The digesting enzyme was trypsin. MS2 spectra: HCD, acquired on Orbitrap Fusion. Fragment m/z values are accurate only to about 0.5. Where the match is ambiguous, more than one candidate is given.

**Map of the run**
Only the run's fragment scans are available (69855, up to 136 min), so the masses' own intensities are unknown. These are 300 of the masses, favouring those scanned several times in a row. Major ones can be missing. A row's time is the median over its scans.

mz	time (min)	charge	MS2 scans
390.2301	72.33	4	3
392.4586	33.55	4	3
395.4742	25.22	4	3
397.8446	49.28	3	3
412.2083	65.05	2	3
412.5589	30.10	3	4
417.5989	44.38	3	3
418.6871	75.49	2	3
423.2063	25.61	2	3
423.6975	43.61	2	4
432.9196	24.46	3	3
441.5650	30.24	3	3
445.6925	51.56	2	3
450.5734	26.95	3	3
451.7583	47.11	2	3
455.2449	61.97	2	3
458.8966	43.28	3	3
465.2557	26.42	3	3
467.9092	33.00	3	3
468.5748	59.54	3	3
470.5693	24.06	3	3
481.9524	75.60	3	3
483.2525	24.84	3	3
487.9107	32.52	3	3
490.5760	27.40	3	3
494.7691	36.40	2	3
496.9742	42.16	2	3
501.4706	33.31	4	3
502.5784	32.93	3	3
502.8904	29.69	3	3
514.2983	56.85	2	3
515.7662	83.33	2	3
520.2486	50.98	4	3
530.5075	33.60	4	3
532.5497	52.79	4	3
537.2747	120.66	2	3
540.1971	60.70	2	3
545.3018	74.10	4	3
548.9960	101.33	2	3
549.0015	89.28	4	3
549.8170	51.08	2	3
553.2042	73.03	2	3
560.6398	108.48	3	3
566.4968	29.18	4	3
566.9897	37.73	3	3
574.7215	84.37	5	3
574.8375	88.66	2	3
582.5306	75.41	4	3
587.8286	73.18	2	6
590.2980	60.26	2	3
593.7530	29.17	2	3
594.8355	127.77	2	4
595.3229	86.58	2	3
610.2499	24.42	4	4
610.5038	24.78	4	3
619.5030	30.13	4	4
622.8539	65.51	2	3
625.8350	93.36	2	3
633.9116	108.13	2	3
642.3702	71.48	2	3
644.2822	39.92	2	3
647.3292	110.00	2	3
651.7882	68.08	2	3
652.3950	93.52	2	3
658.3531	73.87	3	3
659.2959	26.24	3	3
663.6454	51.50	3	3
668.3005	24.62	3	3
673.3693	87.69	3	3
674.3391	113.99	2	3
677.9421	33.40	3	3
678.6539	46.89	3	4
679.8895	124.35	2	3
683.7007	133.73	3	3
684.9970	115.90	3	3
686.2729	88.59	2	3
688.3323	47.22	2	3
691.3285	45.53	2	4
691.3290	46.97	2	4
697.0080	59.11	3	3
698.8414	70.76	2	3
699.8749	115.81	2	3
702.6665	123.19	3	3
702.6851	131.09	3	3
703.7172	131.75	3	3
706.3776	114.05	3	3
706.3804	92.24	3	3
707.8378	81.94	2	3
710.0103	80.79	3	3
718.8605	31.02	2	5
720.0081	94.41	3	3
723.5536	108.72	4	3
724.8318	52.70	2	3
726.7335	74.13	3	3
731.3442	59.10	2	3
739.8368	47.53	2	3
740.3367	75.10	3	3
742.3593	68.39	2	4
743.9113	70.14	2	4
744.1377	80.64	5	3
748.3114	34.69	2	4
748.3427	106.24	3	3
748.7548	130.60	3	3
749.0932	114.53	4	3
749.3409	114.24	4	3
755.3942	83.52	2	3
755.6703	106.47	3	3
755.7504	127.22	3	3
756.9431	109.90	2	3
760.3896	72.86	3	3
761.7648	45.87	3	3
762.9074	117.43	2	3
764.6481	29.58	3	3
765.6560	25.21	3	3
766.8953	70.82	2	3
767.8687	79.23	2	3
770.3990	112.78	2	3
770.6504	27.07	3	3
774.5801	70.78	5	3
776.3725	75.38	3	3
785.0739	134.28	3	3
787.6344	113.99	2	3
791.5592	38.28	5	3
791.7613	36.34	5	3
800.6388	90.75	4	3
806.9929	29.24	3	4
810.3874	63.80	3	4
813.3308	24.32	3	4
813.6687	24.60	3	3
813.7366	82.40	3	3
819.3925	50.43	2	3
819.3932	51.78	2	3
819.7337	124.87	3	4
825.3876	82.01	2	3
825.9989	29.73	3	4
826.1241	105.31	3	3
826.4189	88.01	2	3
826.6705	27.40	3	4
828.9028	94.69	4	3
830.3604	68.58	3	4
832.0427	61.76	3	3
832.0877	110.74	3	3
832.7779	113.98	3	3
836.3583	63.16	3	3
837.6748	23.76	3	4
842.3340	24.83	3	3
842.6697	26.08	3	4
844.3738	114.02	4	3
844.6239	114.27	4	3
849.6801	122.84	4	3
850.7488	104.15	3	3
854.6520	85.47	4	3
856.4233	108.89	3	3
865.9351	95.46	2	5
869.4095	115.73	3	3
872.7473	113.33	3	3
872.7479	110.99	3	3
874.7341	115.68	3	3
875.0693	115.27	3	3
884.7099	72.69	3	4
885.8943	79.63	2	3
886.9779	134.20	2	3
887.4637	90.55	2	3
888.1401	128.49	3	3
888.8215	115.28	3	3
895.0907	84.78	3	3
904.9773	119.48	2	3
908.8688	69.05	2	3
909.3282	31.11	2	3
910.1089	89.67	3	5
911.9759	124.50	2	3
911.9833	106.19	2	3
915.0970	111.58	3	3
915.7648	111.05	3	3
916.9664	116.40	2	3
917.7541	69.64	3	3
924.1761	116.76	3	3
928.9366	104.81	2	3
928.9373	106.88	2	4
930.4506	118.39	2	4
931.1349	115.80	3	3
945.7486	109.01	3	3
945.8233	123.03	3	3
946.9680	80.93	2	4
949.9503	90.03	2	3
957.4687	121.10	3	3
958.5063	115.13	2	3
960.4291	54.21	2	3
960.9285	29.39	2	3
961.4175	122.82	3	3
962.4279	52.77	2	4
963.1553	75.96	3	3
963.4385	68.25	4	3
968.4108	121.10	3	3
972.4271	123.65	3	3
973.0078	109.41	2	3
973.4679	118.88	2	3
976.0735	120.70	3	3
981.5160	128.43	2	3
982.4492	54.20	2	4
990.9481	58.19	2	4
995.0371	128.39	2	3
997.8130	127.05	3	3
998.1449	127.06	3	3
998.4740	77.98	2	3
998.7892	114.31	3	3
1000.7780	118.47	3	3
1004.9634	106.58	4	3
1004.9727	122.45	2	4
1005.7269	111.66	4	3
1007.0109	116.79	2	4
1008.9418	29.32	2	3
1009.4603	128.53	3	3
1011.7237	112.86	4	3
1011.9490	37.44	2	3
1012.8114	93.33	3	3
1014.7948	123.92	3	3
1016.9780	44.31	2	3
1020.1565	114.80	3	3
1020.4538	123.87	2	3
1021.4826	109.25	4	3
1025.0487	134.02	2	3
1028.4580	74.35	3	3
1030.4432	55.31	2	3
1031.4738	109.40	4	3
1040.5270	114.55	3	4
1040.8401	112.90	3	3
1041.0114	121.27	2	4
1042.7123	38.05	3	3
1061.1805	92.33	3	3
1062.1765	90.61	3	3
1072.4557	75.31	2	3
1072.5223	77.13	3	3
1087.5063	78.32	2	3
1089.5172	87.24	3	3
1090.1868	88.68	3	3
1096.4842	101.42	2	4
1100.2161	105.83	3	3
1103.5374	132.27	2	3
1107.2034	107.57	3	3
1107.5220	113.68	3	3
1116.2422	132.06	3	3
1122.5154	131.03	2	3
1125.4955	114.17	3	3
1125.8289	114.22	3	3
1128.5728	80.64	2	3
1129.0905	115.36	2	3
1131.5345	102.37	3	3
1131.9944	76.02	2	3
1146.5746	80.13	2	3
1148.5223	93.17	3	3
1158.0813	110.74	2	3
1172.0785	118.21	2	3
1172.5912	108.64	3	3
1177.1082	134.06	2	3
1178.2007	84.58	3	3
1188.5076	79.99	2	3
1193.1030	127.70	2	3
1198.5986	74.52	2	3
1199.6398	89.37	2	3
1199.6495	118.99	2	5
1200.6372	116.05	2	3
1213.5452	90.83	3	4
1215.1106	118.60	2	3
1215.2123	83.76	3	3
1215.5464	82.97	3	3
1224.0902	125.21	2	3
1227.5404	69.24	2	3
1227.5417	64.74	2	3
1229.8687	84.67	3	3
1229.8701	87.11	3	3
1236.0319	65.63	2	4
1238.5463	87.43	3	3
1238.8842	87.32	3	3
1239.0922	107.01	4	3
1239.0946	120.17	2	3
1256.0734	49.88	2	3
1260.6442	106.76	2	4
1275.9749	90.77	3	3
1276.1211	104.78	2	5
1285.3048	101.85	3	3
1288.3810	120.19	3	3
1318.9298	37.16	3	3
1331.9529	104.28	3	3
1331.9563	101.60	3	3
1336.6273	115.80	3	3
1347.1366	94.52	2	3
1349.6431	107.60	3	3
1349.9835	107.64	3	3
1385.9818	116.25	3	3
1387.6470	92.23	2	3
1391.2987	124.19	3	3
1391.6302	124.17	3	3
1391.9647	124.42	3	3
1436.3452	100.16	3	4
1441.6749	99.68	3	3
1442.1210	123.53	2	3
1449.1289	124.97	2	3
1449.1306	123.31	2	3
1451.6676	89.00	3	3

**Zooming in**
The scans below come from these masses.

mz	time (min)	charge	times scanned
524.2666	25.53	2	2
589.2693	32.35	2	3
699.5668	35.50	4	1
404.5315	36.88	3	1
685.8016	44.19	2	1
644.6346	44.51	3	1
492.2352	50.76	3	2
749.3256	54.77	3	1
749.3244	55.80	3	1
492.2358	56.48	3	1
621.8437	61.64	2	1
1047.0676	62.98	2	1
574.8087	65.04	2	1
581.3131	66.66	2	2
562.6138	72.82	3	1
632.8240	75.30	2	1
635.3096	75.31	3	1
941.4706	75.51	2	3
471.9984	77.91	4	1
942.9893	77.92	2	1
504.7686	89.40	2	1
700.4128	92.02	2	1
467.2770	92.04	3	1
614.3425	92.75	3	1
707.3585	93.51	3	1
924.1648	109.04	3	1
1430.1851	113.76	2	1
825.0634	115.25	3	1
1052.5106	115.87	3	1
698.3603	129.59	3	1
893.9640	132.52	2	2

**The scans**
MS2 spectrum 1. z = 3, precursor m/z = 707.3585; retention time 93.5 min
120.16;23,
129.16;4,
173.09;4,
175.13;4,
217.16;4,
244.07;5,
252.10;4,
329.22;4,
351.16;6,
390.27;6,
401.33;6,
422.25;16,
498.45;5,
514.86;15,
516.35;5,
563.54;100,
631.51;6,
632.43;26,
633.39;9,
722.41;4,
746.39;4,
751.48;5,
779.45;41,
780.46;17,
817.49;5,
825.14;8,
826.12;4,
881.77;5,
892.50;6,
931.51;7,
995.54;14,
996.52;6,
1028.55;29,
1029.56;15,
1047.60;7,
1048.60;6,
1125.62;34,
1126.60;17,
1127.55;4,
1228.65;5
ID: HNVAPIFICPPNADDDLLR (0.90)
Fragment annotation:
120.16  F immonium
175.13  y1
252.10  b2
351.16  b3
390.27  b7++
401.33  y3
422.25  b4
514.86  y9++
516.35  y4
563.54  y10++
631.51  y5
632.43  b6
633.39  b6 isotope
746.39  y6
751.48  a7
779.45  b7
780.46  b7 isotope
817.49  y7
892.50  b8
931.51  y8
995.54  b9
996.52  b9 isotope
1028.55  y9
1029.56  y9 isotope
1125.62  y10
1126.60  y10 isotope
1228.65  y11

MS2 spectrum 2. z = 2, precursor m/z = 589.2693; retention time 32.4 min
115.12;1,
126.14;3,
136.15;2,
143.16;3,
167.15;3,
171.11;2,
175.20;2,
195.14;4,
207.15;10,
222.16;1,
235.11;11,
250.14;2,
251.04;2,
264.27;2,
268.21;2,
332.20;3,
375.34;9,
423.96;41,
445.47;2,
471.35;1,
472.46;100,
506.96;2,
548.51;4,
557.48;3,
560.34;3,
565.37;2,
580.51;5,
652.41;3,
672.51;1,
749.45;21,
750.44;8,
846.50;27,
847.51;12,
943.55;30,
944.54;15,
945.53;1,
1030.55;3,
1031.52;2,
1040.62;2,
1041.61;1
ID: M[Oxidation]SPPPSGFGER (0.99)
Fragment annotation:
175.20  y1
207.15  a2
235.11  b2
332.20  b3
375.34  y7++
423.96  y8++
472.46  y9++
506.96  y10-H2O++
565.37  y5
580.51  precursor-H2O++
749.45  y7
750.44  y7 isotope
846.50  y8
847.51  y8 isotope
943.55  y9
944.54  y9 isotope
1030.55  y10
1031.52  y10 isotope

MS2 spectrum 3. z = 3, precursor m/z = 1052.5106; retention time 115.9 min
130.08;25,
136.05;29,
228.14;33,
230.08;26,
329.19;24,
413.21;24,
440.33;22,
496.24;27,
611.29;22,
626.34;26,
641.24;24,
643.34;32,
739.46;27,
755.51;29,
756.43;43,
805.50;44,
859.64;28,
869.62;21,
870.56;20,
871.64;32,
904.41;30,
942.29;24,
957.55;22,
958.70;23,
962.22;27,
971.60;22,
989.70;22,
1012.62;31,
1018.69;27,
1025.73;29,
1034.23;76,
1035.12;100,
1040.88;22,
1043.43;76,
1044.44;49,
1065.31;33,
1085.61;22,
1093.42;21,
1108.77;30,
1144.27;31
ID: none found

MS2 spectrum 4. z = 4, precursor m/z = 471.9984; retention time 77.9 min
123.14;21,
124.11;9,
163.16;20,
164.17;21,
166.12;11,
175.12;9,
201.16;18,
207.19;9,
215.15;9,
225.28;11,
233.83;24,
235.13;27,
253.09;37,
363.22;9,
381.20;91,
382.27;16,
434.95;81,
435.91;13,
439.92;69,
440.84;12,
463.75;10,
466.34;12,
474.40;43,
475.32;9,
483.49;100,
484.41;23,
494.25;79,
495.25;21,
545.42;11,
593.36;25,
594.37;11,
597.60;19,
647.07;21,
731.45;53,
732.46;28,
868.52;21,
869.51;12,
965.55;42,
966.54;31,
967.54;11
ID: DHQIVVDIPHGEAWLR (0.99)
Fragment annotation:
175.12  y1
235.13  b2-H2O
253.09  b2
363.22  b3-H2O
381.20  b3
382.27  b3 isotope
434.95  y7++
466.34  a4
474.40  y3
475.32  y3 isotope
483.49  y8++
494.25  b4
495.25  b4 isotope
545.42  y4
593.36  b5
594.37  b5 isotope
597.60  y10++ or b11-H2O++
647.07  y11++
731.45  y6
732.46  y6 isotope
868.52  y7
869.51  y7 isotope
965.55  y8
966.54  y8 isotope

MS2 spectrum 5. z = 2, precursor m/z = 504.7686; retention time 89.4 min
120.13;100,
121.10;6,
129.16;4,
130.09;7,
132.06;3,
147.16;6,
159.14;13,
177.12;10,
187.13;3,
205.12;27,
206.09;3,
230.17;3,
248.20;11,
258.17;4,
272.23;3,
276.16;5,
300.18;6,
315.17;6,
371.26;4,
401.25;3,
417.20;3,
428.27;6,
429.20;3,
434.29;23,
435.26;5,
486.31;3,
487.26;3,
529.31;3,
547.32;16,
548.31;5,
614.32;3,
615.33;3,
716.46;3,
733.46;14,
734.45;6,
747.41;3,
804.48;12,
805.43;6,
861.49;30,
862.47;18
ID: FGAWLWTK (0.99)
Fragment annotation:
129.16  y1-H2O
130.09  y1-NH3
147.16  y1
159.14  W immonium
177.12  a2
187.13  b2-H2O
205.12  b2
230.17  y2-H2O
248.20  y2 or a3
258.17  b3-H2O
276.16  b3
417.20  y3-NH3
434.29  y3
435.26  y3 isotope
529.31  y4-H2O
547.32  y4
548.31  y4 isotope
716.46  y5-NH3
733.46  y5
734.45  y5 isotope
804.48  y6
805.43  y6 isotope
861.49  y7
862.47  b7

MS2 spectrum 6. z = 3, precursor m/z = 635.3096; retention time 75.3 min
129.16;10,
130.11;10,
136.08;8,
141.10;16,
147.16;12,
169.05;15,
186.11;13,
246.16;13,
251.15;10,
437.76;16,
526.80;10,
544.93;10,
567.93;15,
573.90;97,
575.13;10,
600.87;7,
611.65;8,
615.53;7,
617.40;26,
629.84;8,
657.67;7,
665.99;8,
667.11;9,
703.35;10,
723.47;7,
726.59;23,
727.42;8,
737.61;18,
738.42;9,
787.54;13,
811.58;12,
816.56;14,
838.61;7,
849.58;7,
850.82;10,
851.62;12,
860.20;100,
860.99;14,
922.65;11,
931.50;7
ID: ANPGIHFDVDLEAQEVK, carrying a sodium ion in place of a proton (+21.982 Da) at an undetermined site (0.90)
Fragment annotation:
129.16  y1-H2O
130.11  y1-NH3
147.16  y1
169.05  b2-NH3
186.11  b2
246.16  y2
437.76  b8++
544.93  b10++
573.90  y15+++
611.65  y16+++
665.99  b12++
703.35  y6
726.59  y12++
811.58  y14++
816.56  y7
860.20  y15++
931.50  y8

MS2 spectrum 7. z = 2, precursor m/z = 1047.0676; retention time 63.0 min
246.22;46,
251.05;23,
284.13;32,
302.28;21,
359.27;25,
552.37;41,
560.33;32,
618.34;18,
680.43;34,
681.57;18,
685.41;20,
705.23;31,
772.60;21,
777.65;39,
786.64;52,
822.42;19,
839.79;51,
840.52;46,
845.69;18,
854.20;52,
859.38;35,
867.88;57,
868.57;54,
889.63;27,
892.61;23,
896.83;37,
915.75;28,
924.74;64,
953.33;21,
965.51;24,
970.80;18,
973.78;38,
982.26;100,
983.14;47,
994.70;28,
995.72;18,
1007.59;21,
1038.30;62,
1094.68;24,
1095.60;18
ID: STLIHQGEKAETLYYIVK (0.99)
Fragment annotation:
246.22  y2
284.13  b3-H2O
302.28  b3
359.27  y3
552.37  b5
680.43  b6
681.57  b6 isotope
685.41  y5
786.64  b14++
896.83  y15++
924.74  b16++
953.33  y16++
994.70  b9 or y17-H2O++
1038.30  precursor-H2O++

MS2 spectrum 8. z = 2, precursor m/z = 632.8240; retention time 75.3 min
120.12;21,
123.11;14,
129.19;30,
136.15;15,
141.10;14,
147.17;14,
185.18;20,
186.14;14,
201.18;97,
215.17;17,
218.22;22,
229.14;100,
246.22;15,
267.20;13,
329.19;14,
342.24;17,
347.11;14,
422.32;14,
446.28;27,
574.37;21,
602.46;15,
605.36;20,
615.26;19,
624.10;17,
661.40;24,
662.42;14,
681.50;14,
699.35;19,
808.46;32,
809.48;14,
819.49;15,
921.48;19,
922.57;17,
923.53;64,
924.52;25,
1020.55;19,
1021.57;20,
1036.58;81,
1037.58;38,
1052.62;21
ID: VELDFSQVEKA (0.99)
Fragment annotation:
120.12  F immonium
201.18  a2
218.22  y2
229.14  b2
329.19  y3-H2O
342.24  b3
347.11  y3
446.28  y4
574.37  y5
624.10  precursor-H2O++
661.40  y6
808.46  y7
809.48  y7 isotope
819.49  b7
923.53  y8
924.52  y8 isotope
1036.58  y9
1037.58  y9 isotope

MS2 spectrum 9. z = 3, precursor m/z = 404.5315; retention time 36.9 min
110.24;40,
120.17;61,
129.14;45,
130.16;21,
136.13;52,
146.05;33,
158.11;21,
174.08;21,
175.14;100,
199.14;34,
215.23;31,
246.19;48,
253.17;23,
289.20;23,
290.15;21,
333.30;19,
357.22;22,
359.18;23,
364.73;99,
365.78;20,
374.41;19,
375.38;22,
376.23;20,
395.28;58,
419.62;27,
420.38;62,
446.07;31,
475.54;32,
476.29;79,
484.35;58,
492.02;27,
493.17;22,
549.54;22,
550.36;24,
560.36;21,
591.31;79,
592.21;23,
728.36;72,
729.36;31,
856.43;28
ID: ILEQHDWDR (0.99)
Fragment annotation:
110.24  H immonium
158.11  y1-NH3
175.14  y1
199.14  a2
290.15  y2
364.73  y5++
476.29  y3
484.35  b4
591.31  y4
592.21  y4 isotope
728.36  y5
729.36  y5 isotope
856.43  y6

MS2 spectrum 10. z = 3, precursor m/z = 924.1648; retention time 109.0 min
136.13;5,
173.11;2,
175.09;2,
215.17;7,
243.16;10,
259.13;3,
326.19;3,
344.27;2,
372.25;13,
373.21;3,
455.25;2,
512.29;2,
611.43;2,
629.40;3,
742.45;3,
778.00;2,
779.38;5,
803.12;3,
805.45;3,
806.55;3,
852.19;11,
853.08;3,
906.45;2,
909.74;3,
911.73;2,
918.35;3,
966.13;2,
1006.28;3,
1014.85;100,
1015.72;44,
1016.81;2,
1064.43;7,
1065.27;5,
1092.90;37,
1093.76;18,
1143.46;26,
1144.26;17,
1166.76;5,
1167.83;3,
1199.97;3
ID: IEELTGVPIDIISTGPDRTETMILR at M+1 (0.90)
Fragment annotation:
175.09  y1
215.17  a2
243.16  b2
344.27  a3
372.25  b3
373.21  b3 isotope
742.45  b7
852.19  y15++
909.74  y16++
966.13  y17++
1014.85  y18++
1064.43  y19++
1092.90  y20++
1143.46  y21++
1199.97  y22++

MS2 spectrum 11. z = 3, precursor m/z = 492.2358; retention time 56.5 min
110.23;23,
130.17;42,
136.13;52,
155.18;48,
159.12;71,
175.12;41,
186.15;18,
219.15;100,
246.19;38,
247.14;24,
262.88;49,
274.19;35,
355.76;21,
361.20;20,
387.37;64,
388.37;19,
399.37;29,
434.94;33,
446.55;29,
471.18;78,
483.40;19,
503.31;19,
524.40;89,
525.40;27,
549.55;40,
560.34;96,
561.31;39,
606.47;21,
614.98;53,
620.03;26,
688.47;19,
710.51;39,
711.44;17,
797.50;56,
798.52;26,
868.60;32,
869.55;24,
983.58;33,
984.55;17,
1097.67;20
ID: M[Oxidation]VMNDASWHLVR (0.98)
Fragment annotation:
110.23  H immonium
159.12  W immonium
175.12  y1
219.15  a2
262.88  y4++
274.19  y2
355.76  y5++
387.37  y3
388.37  y3 isotope
399.37  y6++
434.94  y7++
483.40  y8-H2O++
524.40  y4
525.40  y4 isotope
549.55  y9++
614.98  y10++
710.51  y5
711.44  y5 isotope
797.50  y6
798.52  y6 isotope
868.60  y7
983.58  y8
984.55  y8 isotope
1097.67  y9

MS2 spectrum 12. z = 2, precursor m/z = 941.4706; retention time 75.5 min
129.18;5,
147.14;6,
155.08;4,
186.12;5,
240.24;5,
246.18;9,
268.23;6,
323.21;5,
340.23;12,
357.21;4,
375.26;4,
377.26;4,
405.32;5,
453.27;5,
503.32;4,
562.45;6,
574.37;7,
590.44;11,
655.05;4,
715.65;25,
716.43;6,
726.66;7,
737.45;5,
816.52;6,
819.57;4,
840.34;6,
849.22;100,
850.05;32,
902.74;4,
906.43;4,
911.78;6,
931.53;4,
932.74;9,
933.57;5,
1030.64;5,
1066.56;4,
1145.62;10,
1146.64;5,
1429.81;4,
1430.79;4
Against scan 6, the neutral mass is about 21.98 Da lighter. Recurring here: scan 6's b2, y1, y2, y7 and y8. Moved by the same mass, divided by the ion's charge: that scan's y12++ to 715.65, y15++ to 849.22.
ID: ANPGIHFDVDLEAQEVK (0.99)
Fragment annotation:
129.18  y1-H2O
147.14  y1
186.12  b2
246.18  y2
323.21  b4-NH3
340.23  b4
357.21  y3-H2O
375.26  y3
453.27  b5
503.32  y4
562.45  a6
574.37  y5
590.44  b6
715.65  y12++
737.45  b7
816.52  y7
849.22  y15++
931.53  y8
932.74  precursor-H2O++
1030.64  y9
1066.56  b10
1145.62  y10
1146.64  y10 isotope
1429.81  y12
1430.79  y12 isotope

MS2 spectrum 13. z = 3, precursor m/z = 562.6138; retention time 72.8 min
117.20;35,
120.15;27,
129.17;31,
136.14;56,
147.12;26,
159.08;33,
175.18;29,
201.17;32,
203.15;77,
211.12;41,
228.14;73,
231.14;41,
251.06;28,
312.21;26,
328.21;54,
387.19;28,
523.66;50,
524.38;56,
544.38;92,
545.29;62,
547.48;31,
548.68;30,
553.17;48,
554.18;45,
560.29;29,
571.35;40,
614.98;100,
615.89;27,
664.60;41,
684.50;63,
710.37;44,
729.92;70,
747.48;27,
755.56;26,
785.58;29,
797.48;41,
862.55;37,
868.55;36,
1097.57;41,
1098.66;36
Compared with scan 11, this peptide measures about 211.13 Da heavier. Shared peaks include scan 11's y1, y3, y4, y5, y6, y7, y9 and y10++.
ID: VQMVMNDASWHLVR (0.99)
Fragment annotation:
159.08  W immonium
175.18  y1
211.12  b2-NH3
228.14  b2
387.19  y3
524.38  y4
571.35  b5-H2O
614.98  y10++
664.60  y11++
710.37  y5
729.92  y12++
747.48  b13-H2O++
797.48  y6
868.55  y7
1097.57  y9
1098.66  y9 isotope

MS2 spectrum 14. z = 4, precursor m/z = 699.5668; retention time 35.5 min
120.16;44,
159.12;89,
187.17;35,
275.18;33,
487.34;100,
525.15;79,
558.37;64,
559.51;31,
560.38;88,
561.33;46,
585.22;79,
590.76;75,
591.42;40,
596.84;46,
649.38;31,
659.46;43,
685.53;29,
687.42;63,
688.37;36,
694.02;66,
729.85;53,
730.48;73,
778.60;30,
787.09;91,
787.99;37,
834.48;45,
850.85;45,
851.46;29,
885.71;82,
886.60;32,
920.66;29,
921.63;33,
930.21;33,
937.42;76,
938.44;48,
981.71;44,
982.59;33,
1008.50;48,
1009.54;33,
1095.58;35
ID: SVEDVRPHHTDANNQSACFEAPDQK (0.90)
Fragment annotation:
120.16  F immonium
159.12  a2
187.17  b2
275.18  y2
487.34  y4
525.15  b14+++
558.37  y5
559.51  y5 isotope
596.84  b16+++
687.42  y6
688.37  y6 isotope
729.85  b13++
778.60  b14-NH3++
787.09  b14++
834.48  y7
850.85  b15++
920.66  b8
930.21  b17++
937.42  y8
981.71  b18++
1008.50  y9
1009.54  y9 isotope
1095.58  y10

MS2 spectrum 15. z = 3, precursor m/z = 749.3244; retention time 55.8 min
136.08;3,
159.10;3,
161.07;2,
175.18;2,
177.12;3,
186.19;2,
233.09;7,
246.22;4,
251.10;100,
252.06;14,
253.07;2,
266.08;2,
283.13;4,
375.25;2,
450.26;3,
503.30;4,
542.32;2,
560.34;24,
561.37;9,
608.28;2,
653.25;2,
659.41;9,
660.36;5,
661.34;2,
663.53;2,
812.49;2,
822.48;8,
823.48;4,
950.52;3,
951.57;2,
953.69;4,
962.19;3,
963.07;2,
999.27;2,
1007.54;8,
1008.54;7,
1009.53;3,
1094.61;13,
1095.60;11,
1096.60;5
ID: EERSGMTTDDDAVSEMKMGR at M+1 (0.60)
Fragment annotation:
175.18  y1
246.22  y4++
542.32  b5-NH3
812.49  b15++
1007.54  b18++ or b9

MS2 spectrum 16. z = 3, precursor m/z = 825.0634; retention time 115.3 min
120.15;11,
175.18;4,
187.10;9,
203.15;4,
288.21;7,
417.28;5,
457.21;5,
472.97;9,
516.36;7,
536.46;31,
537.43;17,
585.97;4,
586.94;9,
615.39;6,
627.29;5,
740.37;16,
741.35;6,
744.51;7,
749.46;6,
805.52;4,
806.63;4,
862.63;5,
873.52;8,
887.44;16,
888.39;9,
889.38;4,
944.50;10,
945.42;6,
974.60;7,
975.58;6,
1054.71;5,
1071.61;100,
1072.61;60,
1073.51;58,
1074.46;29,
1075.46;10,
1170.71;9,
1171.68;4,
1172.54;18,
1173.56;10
ID: HNMEDLFGEVMVPTEEVVEIR (0.99)
Fragment annotation:
120.15  F immonium
175.18  y1
288.21  y2
417.28  y3
472.97  b8++
516.36  y4
536.46  y9++
585.97  y10++
586.94  b10++
615.39  y5
627.29  b5
740.37  b6
744.51  y6
873.52  y7
887.44  b7
888.39  b7 isotope
944.50  b8
945.42  b8 isotope
974.60  y8
1071.61  y9
1072.61  y9 isotope
1170.71  y10
1171.68  y10 isotope
1172.54  b10
1173.56  b10 isotope

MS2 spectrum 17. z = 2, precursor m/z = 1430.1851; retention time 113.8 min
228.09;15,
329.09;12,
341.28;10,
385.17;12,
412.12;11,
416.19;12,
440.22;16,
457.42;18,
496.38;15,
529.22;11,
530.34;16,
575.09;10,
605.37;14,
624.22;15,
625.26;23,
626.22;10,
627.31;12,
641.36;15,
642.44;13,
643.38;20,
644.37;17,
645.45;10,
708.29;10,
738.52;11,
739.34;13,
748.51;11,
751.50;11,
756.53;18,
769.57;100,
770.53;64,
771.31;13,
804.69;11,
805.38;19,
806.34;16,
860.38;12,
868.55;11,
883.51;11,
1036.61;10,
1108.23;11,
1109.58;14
ID: VGADISVVGYDDTEDSSCYIPPLTTIK at M+1 (0.60)
Fragment annotation:
228.09  b3
751.50  y7-H2O
769.57  y7
770.53  y7 isotope

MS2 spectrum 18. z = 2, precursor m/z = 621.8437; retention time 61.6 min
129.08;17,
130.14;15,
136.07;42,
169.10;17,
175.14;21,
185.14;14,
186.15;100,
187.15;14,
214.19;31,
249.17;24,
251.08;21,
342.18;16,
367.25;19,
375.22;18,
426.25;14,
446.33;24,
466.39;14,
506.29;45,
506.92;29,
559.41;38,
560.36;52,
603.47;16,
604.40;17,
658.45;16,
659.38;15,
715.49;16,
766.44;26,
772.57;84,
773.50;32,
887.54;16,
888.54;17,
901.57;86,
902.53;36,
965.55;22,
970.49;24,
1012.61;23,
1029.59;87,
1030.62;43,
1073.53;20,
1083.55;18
ID: NVQEGGVLASLR (0.99)
Fragment annotation:
175.14  y1
186.15  a2
214.19  b2
342.18  b3
375.22  y3
446.33  y4
559.41  y5
658.45  y6
715.49  y7
772.57  y8
773.50  y8 isotope
901.57  y9
902.53  y9 isotope
1012.61  y10-NH3
1029.59  y10
1030.62  y10 isotope

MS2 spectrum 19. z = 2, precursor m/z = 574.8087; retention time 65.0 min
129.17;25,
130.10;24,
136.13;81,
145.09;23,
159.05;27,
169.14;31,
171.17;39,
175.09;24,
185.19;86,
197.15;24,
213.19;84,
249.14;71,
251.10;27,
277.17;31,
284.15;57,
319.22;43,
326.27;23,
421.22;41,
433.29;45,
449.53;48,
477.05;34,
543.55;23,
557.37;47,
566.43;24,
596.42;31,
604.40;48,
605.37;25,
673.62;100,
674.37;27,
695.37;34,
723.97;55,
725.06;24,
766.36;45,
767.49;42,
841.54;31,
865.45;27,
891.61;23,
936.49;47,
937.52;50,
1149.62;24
ID: VLAVAVYNHY (0.99)
Fragment annotation:
136.13  Y immonium
185.19  a2
213.19  b2
284.15  b3
319.22  y2
433.29  y3 or y7++
596.42  y4
695.37  y5
766.36  y6
865.45  y7
936.49  y8

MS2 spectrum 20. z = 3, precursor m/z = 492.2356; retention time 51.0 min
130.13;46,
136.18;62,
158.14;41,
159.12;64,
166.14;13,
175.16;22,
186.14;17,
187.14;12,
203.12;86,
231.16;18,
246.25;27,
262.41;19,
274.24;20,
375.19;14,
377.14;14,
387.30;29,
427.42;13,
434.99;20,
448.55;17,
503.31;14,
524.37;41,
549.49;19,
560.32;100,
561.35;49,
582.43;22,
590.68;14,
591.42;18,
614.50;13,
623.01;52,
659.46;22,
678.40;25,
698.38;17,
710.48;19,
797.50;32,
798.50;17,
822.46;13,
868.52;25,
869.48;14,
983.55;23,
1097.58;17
The same precursor as scan 11, but 5 min earlier. A modification may sit on another residue here, which would move the fragments between the two sites. The peaks in common include that scan's y4, y5, y6, y7, y7++, y8, y9 and y9++.
ID: MVM[Oxidation]NDASWHLVR (0.98)
Fragment annotation:
158.14  y1-NH3
159.12  W immonium
175.16  y1
203.12  a2
231.16  b2
274.24  y2
387.30  y3
434.99  y7++
448.55  y11+++
524.37  y4
549.49  y9++
623.01  y10++
678.40  b6
710.48  y5
797.50  y6
798.50  y6 isotope
868.52  y7
869.48  y7 isotope
983.55  y8
1097.58  y9

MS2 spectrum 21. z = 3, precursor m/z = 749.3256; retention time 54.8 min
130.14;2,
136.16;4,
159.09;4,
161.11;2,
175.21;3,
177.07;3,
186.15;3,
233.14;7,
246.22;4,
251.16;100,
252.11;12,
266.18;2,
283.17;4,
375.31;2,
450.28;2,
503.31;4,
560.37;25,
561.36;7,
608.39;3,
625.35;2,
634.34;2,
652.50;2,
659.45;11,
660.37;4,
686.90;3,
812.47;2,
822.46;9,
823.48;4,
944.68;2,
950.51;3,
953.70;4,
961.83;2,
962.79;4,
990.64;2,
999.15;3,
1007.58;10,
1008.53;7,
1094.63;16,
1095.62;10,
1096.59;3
ID: EERSGMTTDDDAVSEMKMGR at M+1 (0.35)
Fragment annotation:
175.21  y1
246.22  y4++
812.47  b15++
1007.58  b18++ or b9

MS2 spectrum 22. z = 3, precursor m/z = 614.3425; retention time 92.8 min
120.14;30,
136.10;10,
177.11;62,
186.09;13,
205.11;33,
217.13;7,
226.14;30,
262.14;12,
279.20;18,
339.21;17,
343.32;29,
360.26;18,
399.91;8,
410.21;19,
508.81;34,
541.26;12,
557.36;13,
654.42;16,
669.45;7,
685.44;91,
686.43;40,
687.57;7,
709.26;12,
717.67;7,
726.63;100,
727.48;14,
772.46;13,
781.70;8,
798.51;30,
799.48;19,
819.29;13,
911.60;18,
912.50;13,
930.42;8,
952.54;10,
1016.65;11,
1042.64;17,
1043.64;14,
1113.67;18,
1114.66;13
ID: GFGQPQLAMILPLDGRK (0.99)
Fragment annotation:
120.14  F immonium
177.11  a2
205.11  b2
262.14  b3
343.32  y6++ or y3-NH3
360.26  y3
399.91  y7++
557.36  y10++
685.44  y6
686.43  y6 isotope
717.67  y13-H2O++
726.63  y13++
781.70  y14-H2O++
798.51  y7
819.29  y15++
911.60  y8
930.42  b9
1042.64  y9
1113.67  y10
1114.66  y10 isotope

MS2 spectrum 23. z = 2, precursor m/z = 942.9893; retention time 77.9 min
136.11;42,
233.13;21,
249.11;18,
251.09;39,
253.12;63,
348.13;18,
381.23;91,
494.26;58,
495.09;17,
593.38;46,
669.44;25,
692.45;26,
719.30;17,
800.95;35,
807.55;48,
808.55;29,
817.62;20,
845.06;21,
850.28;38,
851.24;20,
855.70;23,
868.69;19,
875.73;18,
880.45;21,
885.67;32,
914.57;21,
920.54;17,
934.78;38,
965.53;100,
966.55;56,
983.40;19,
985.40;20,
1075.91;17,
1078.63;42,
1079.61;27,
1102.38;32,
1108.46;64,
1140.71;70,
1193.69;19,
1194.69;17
Same neutral mass as scan 4, in a different charge state and at about the same time. Shared peaks include scan 4's b2, b3, b4, b5, y7 and y8.
ID: DHQIVVDIPHGEAWLR (0.99)
Fragment annotation:
253.12  b2
381.23  b3
494.26  b4
495.09  b4 isotope
593.38  b5
692.45  b6
807.55  b7
808.55  b7 isotope
868.69  y7
885.67  y15++
920.54  b8
965.53  y8
966.55  y8 isotope
1078.63  y9
1079.61  y9 isotope
1193.69  y10

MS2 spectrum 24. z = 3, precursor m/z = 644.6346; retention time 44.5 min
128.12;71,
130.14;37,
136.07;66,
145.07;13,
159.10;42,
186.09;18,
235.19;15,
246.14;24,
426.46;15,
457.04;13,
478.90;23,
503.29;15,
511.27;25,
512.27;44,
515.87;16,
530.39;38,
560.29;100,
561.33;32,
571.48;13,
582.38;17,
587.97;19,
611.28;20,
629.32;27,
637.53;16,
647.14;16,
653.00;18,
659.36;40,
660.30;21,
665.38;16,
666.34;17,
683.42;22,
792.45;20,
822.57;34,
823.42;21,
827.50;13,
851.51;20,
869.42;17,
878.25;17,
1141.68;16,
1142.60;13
ID: no peptide assigned

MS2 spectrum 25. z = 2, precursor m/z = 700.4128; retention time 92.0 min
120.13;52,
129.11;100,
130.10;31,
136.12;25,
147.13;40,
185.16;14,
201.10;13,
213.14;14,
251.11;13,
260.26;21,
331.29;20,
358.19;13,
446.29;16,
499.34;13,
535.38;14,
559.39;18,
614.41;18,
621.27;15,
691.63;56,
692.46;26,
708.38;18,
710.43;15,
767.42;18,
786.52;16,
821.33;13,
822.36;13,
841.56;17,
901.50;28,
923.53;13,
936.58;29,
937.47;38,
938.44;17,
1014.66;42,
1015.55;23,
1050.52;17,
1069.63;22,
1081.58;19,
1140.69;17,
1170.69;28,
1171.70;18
ID: KTGVLDQVLDALK (0.99)
Fragment annotation:
129.11  y1-H2O
147.13  y1
213.14  b2-NH3
260.26  y2
331.29  y3
446.29  y4
499.34  b5
535.38  b10++
559.39  y5
614.41  b6
691.63  precursor-H2O++
786.52  y7
841.56  b8
901.50  y8
936.58  b9-H2O
1014.66  y9
1015.55  y9 isotope
1069.63  b10
1140.69  b11
1170.69  y11
1171.70  y11 isotope

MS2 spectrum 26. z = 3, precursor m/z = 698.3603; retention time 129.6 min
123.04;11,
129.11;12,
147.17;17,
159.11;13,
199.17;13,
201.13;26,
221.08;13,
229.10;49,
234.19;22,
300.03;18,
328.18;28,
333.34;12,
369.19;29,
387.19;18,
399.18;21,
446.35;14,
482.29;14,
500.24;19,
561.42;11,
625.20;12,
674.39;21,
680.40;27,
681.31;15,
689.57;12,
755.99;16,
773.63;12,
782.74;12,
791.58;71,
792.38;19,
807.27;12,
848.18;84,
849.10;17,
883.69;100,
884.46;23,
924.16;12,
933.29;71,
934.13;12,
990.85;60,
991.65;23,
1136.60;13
ID: IDVAIADDQLDEVIDIVSK, carrying a sodium ion in place of a proton (+21.982 Da) at an undetermined site (0.90)
Fragment annotation:
129.11  y1-H2O
147.17  y1
201.13  a2
229.10  b2
234.19  y2
328.18  b3
333.34  y3
387.19  y7++
399.18  b4
446.35  y4
482.29  b9++
500.24  y9-H2O++
561.42  y5
674.39  y6
755.99  y13++
791.58  y14++
848.18  y15++
883.69  y16++
924.16  y17-H2O++
933.29  y17++
990.85  y18++

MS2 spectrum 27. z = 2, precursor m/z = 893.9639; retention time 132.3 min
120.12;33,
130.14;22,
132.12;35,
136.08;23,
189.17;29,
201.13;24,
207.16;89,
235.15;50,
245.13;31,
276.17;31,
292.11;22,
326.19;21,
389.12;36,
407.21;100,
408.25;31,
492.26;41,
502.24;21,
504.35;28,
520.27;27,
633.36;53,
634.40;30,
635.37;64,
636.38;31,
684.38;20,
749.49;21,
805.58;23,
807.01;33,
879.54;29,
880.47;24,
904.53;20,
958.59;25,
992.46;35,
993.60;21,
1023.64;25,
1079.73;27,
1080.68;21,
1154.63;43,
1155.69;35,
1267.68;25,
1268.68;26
ID: SFGDIPLVHGMPFISGI (0.99)
Fragment annotation:
120.12  F immonium
132.12  y1
189.17  y2
207.16  a2
235.15  b2
276.17  y3
292.11  b3
389.12  b4-H2O or y4
407.21  b4
408.25  b4 isotope
492.26  a5
502.24  b5-H2O
520.27  b5
633.36  y6
958.59  y9
1023.64  b10
1154.63  b11
1155.69  b11 isotope
1267.68  y12

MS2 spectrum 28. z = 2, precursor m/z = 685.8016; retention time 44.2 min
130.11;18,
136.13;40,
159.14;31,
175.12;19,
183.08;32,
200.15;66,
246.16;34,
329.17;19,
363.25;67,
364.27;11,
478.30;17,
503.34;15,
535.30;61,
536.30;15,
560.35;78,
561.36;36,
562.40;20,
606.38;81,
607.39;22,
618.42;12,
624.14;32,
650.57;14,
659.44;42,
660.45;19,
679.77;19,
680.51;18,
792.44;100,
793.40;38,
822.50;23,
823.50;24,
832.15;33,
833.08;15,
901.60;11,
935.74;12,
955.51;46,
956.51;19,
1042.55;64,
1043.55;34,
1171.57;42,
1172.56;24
ID: AQESYWAGN[Deamidated]STR (0.99)
Fragment annotation:
136.13  Y immonium
159.14  W immonium
175.12  y1
183.08  b2-NH3
200.15  b2
329.17  b3
363.25  y3
364.27  y3 isotope
478.30  y4
535.30  y5
536.30  y5 isotope
606.38  y6
607.39  y6 isotope
650.57  y11++
792.44  y7
793.40  y7 isotope
955.51  y8
956.51  y8 isotope
1042.55  y9
1043.55  y9 isotope
1171.57  y10
1172.56  y10 isotope

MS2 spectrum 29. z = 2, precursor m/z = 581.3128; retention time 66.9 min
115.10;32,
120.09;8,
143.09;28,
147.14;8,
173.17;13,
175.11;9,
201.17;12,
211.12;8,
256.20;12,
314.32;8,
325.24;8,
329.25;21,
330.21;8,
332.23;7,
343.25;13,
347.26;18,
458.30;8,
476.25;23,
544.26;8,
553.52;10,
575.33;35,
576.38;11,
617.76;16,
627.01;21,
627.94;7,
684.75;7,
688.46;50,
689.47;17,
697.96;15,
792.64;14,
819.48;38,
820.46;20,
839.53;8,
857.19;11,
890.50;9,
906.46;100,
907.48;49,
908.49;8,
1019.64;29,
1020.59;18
ID: AALSMIVEAEK (0.99)
Fragment annotation:
115.10  a2
143.09  b2
147.14  y1
256.20  b3
325.24  b4-H2O
329.25  y3-H2O
343.25  b4
347.26  y3
458.30  y4-H2O
476.25  y4
575.33  y5
576.38  y5 isotope
688.46  y6
689.47  y6 isotope
819.48  y7
820.46  y7 isotope
906.46  y8
907.48  y8 isotope
1019.64  y9
1020.59  y9 isotope

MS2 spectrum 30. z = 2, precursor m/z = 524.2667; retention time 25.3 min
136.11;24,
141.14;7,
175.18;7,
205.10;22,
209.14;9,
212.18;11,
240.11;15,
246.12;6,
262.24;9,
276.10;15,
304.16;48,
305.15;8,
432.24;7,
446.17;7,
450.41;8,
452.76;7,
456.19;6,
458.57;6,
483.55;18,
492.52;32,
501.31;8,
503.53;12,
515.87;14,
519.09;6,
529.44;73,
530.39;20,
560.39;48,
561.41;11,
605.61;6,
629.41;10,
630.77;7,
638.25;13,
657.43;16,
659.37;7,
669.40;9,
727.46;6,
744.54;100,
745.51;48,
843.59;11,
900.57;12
ID: no peptide assigned

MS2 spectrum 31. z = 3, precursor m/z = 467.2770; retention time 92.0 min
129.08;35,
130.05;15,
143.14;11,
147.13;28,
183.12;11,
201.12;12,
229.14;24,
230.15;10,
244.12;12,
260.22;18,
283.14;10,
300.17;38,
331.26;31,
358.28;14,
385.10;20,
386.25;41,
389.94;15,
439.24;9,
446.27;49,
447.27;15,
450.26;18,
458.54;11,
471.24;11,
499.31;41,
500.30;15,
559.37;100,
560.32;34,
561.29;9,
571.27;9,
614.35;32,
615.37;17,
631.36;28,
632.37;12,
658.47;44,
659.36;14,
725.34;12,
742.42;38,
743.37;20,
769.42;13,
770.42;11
The same neutral mass as scan 25, at another charge and at about the same time. Recurring here: scan 25's b5, b6, y1, y2, y3, y4 and y5.
ID: KTGVLDQVLDALK (0.99)
Fragment annotation:
129.08  y1-H2O
147.13  y1
260.22  y2
331.26  y3
358.28  a4
386.25  b4
446.27  y4
447.27  y4 isotope
499.31  b5
500.30  b5 isotope
559.37  y5
560.32  y5 isotope
614.35  b6
615.37  b6 isotope
658.47  y6
659.36  y6 isotope
742.42  b7
743.37  b7 isotope
769.42  y7-NH3

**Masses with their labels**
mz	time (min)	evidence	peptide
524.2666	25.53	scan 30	unknown
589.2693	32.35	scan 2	M[Oxidation]SPPPSGFGER
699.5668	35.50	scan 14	SVEDVRPHHTDANNQSACFEAPDQK
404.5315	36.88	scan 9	ILEQHDWDR
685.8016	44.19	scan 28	AQESYWAGN[Deamidated]STR
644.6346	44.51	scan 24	unknown
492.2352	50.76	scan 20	MVM[Oxidation]NDASWHLVR
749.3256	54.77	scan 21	EERSGMTTDDDAVSEMKMGR at M+1 (only a guess)
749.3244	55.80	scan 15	EERSGMTTDDDAVSEMKMGR at M+1 (uncertain)
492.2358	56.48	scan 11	M[Oxidation]VMNDASWHLVR
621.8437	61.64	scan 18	NVQEGGVLASLR
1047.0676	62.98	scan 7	STLIHQGEKAETLYYIVK
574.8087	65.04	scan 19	VLAVAVYNHY
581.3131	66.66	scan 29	AALSMIVEAEK
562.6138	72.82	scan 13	VQMVMNDASWHLVR
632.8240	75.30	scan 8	VELDFSQVEKA
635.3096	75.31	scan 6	ANPGIHFDVDLEAQEVK, carrying a sodium ion in place of a proton (+21.982 Da) at an undetermined site
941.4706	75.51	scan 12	ANPGIHFDVDLEAQEVK
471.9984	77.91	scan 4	DHQIVVDIPHGEAWLR
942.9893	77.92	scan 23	DHQIVVDIPHGEAWLR
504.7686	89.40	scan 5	FGAWLWTK
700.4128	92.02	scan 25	KTGVLDQVLDALK
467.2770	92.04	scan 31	KTGVLDQVLDALK
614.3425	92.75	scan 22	GFGQPQLAMILPLDGRK
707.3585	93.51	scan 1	HNVAPIFICPPNADDDLLR
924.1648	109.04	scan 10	IEELTGVPIDIISTGPDRTETMILR at M+1
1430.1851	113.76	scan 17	VGADISVVGYDDTEDSSCYIPPLTTIK at M+1 (uncertain)
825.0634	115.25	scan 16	HNMEDLFGEVMVPTEEVVEIR
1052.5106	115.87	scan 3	unknown
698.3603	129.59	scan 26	IDVAIADDQLDEVIDIVSK and a sodium ion in place of a proton (+21.982 Da), position not fixed by the fragments
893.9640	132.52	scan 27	SFGDIPLVHGMPFISGI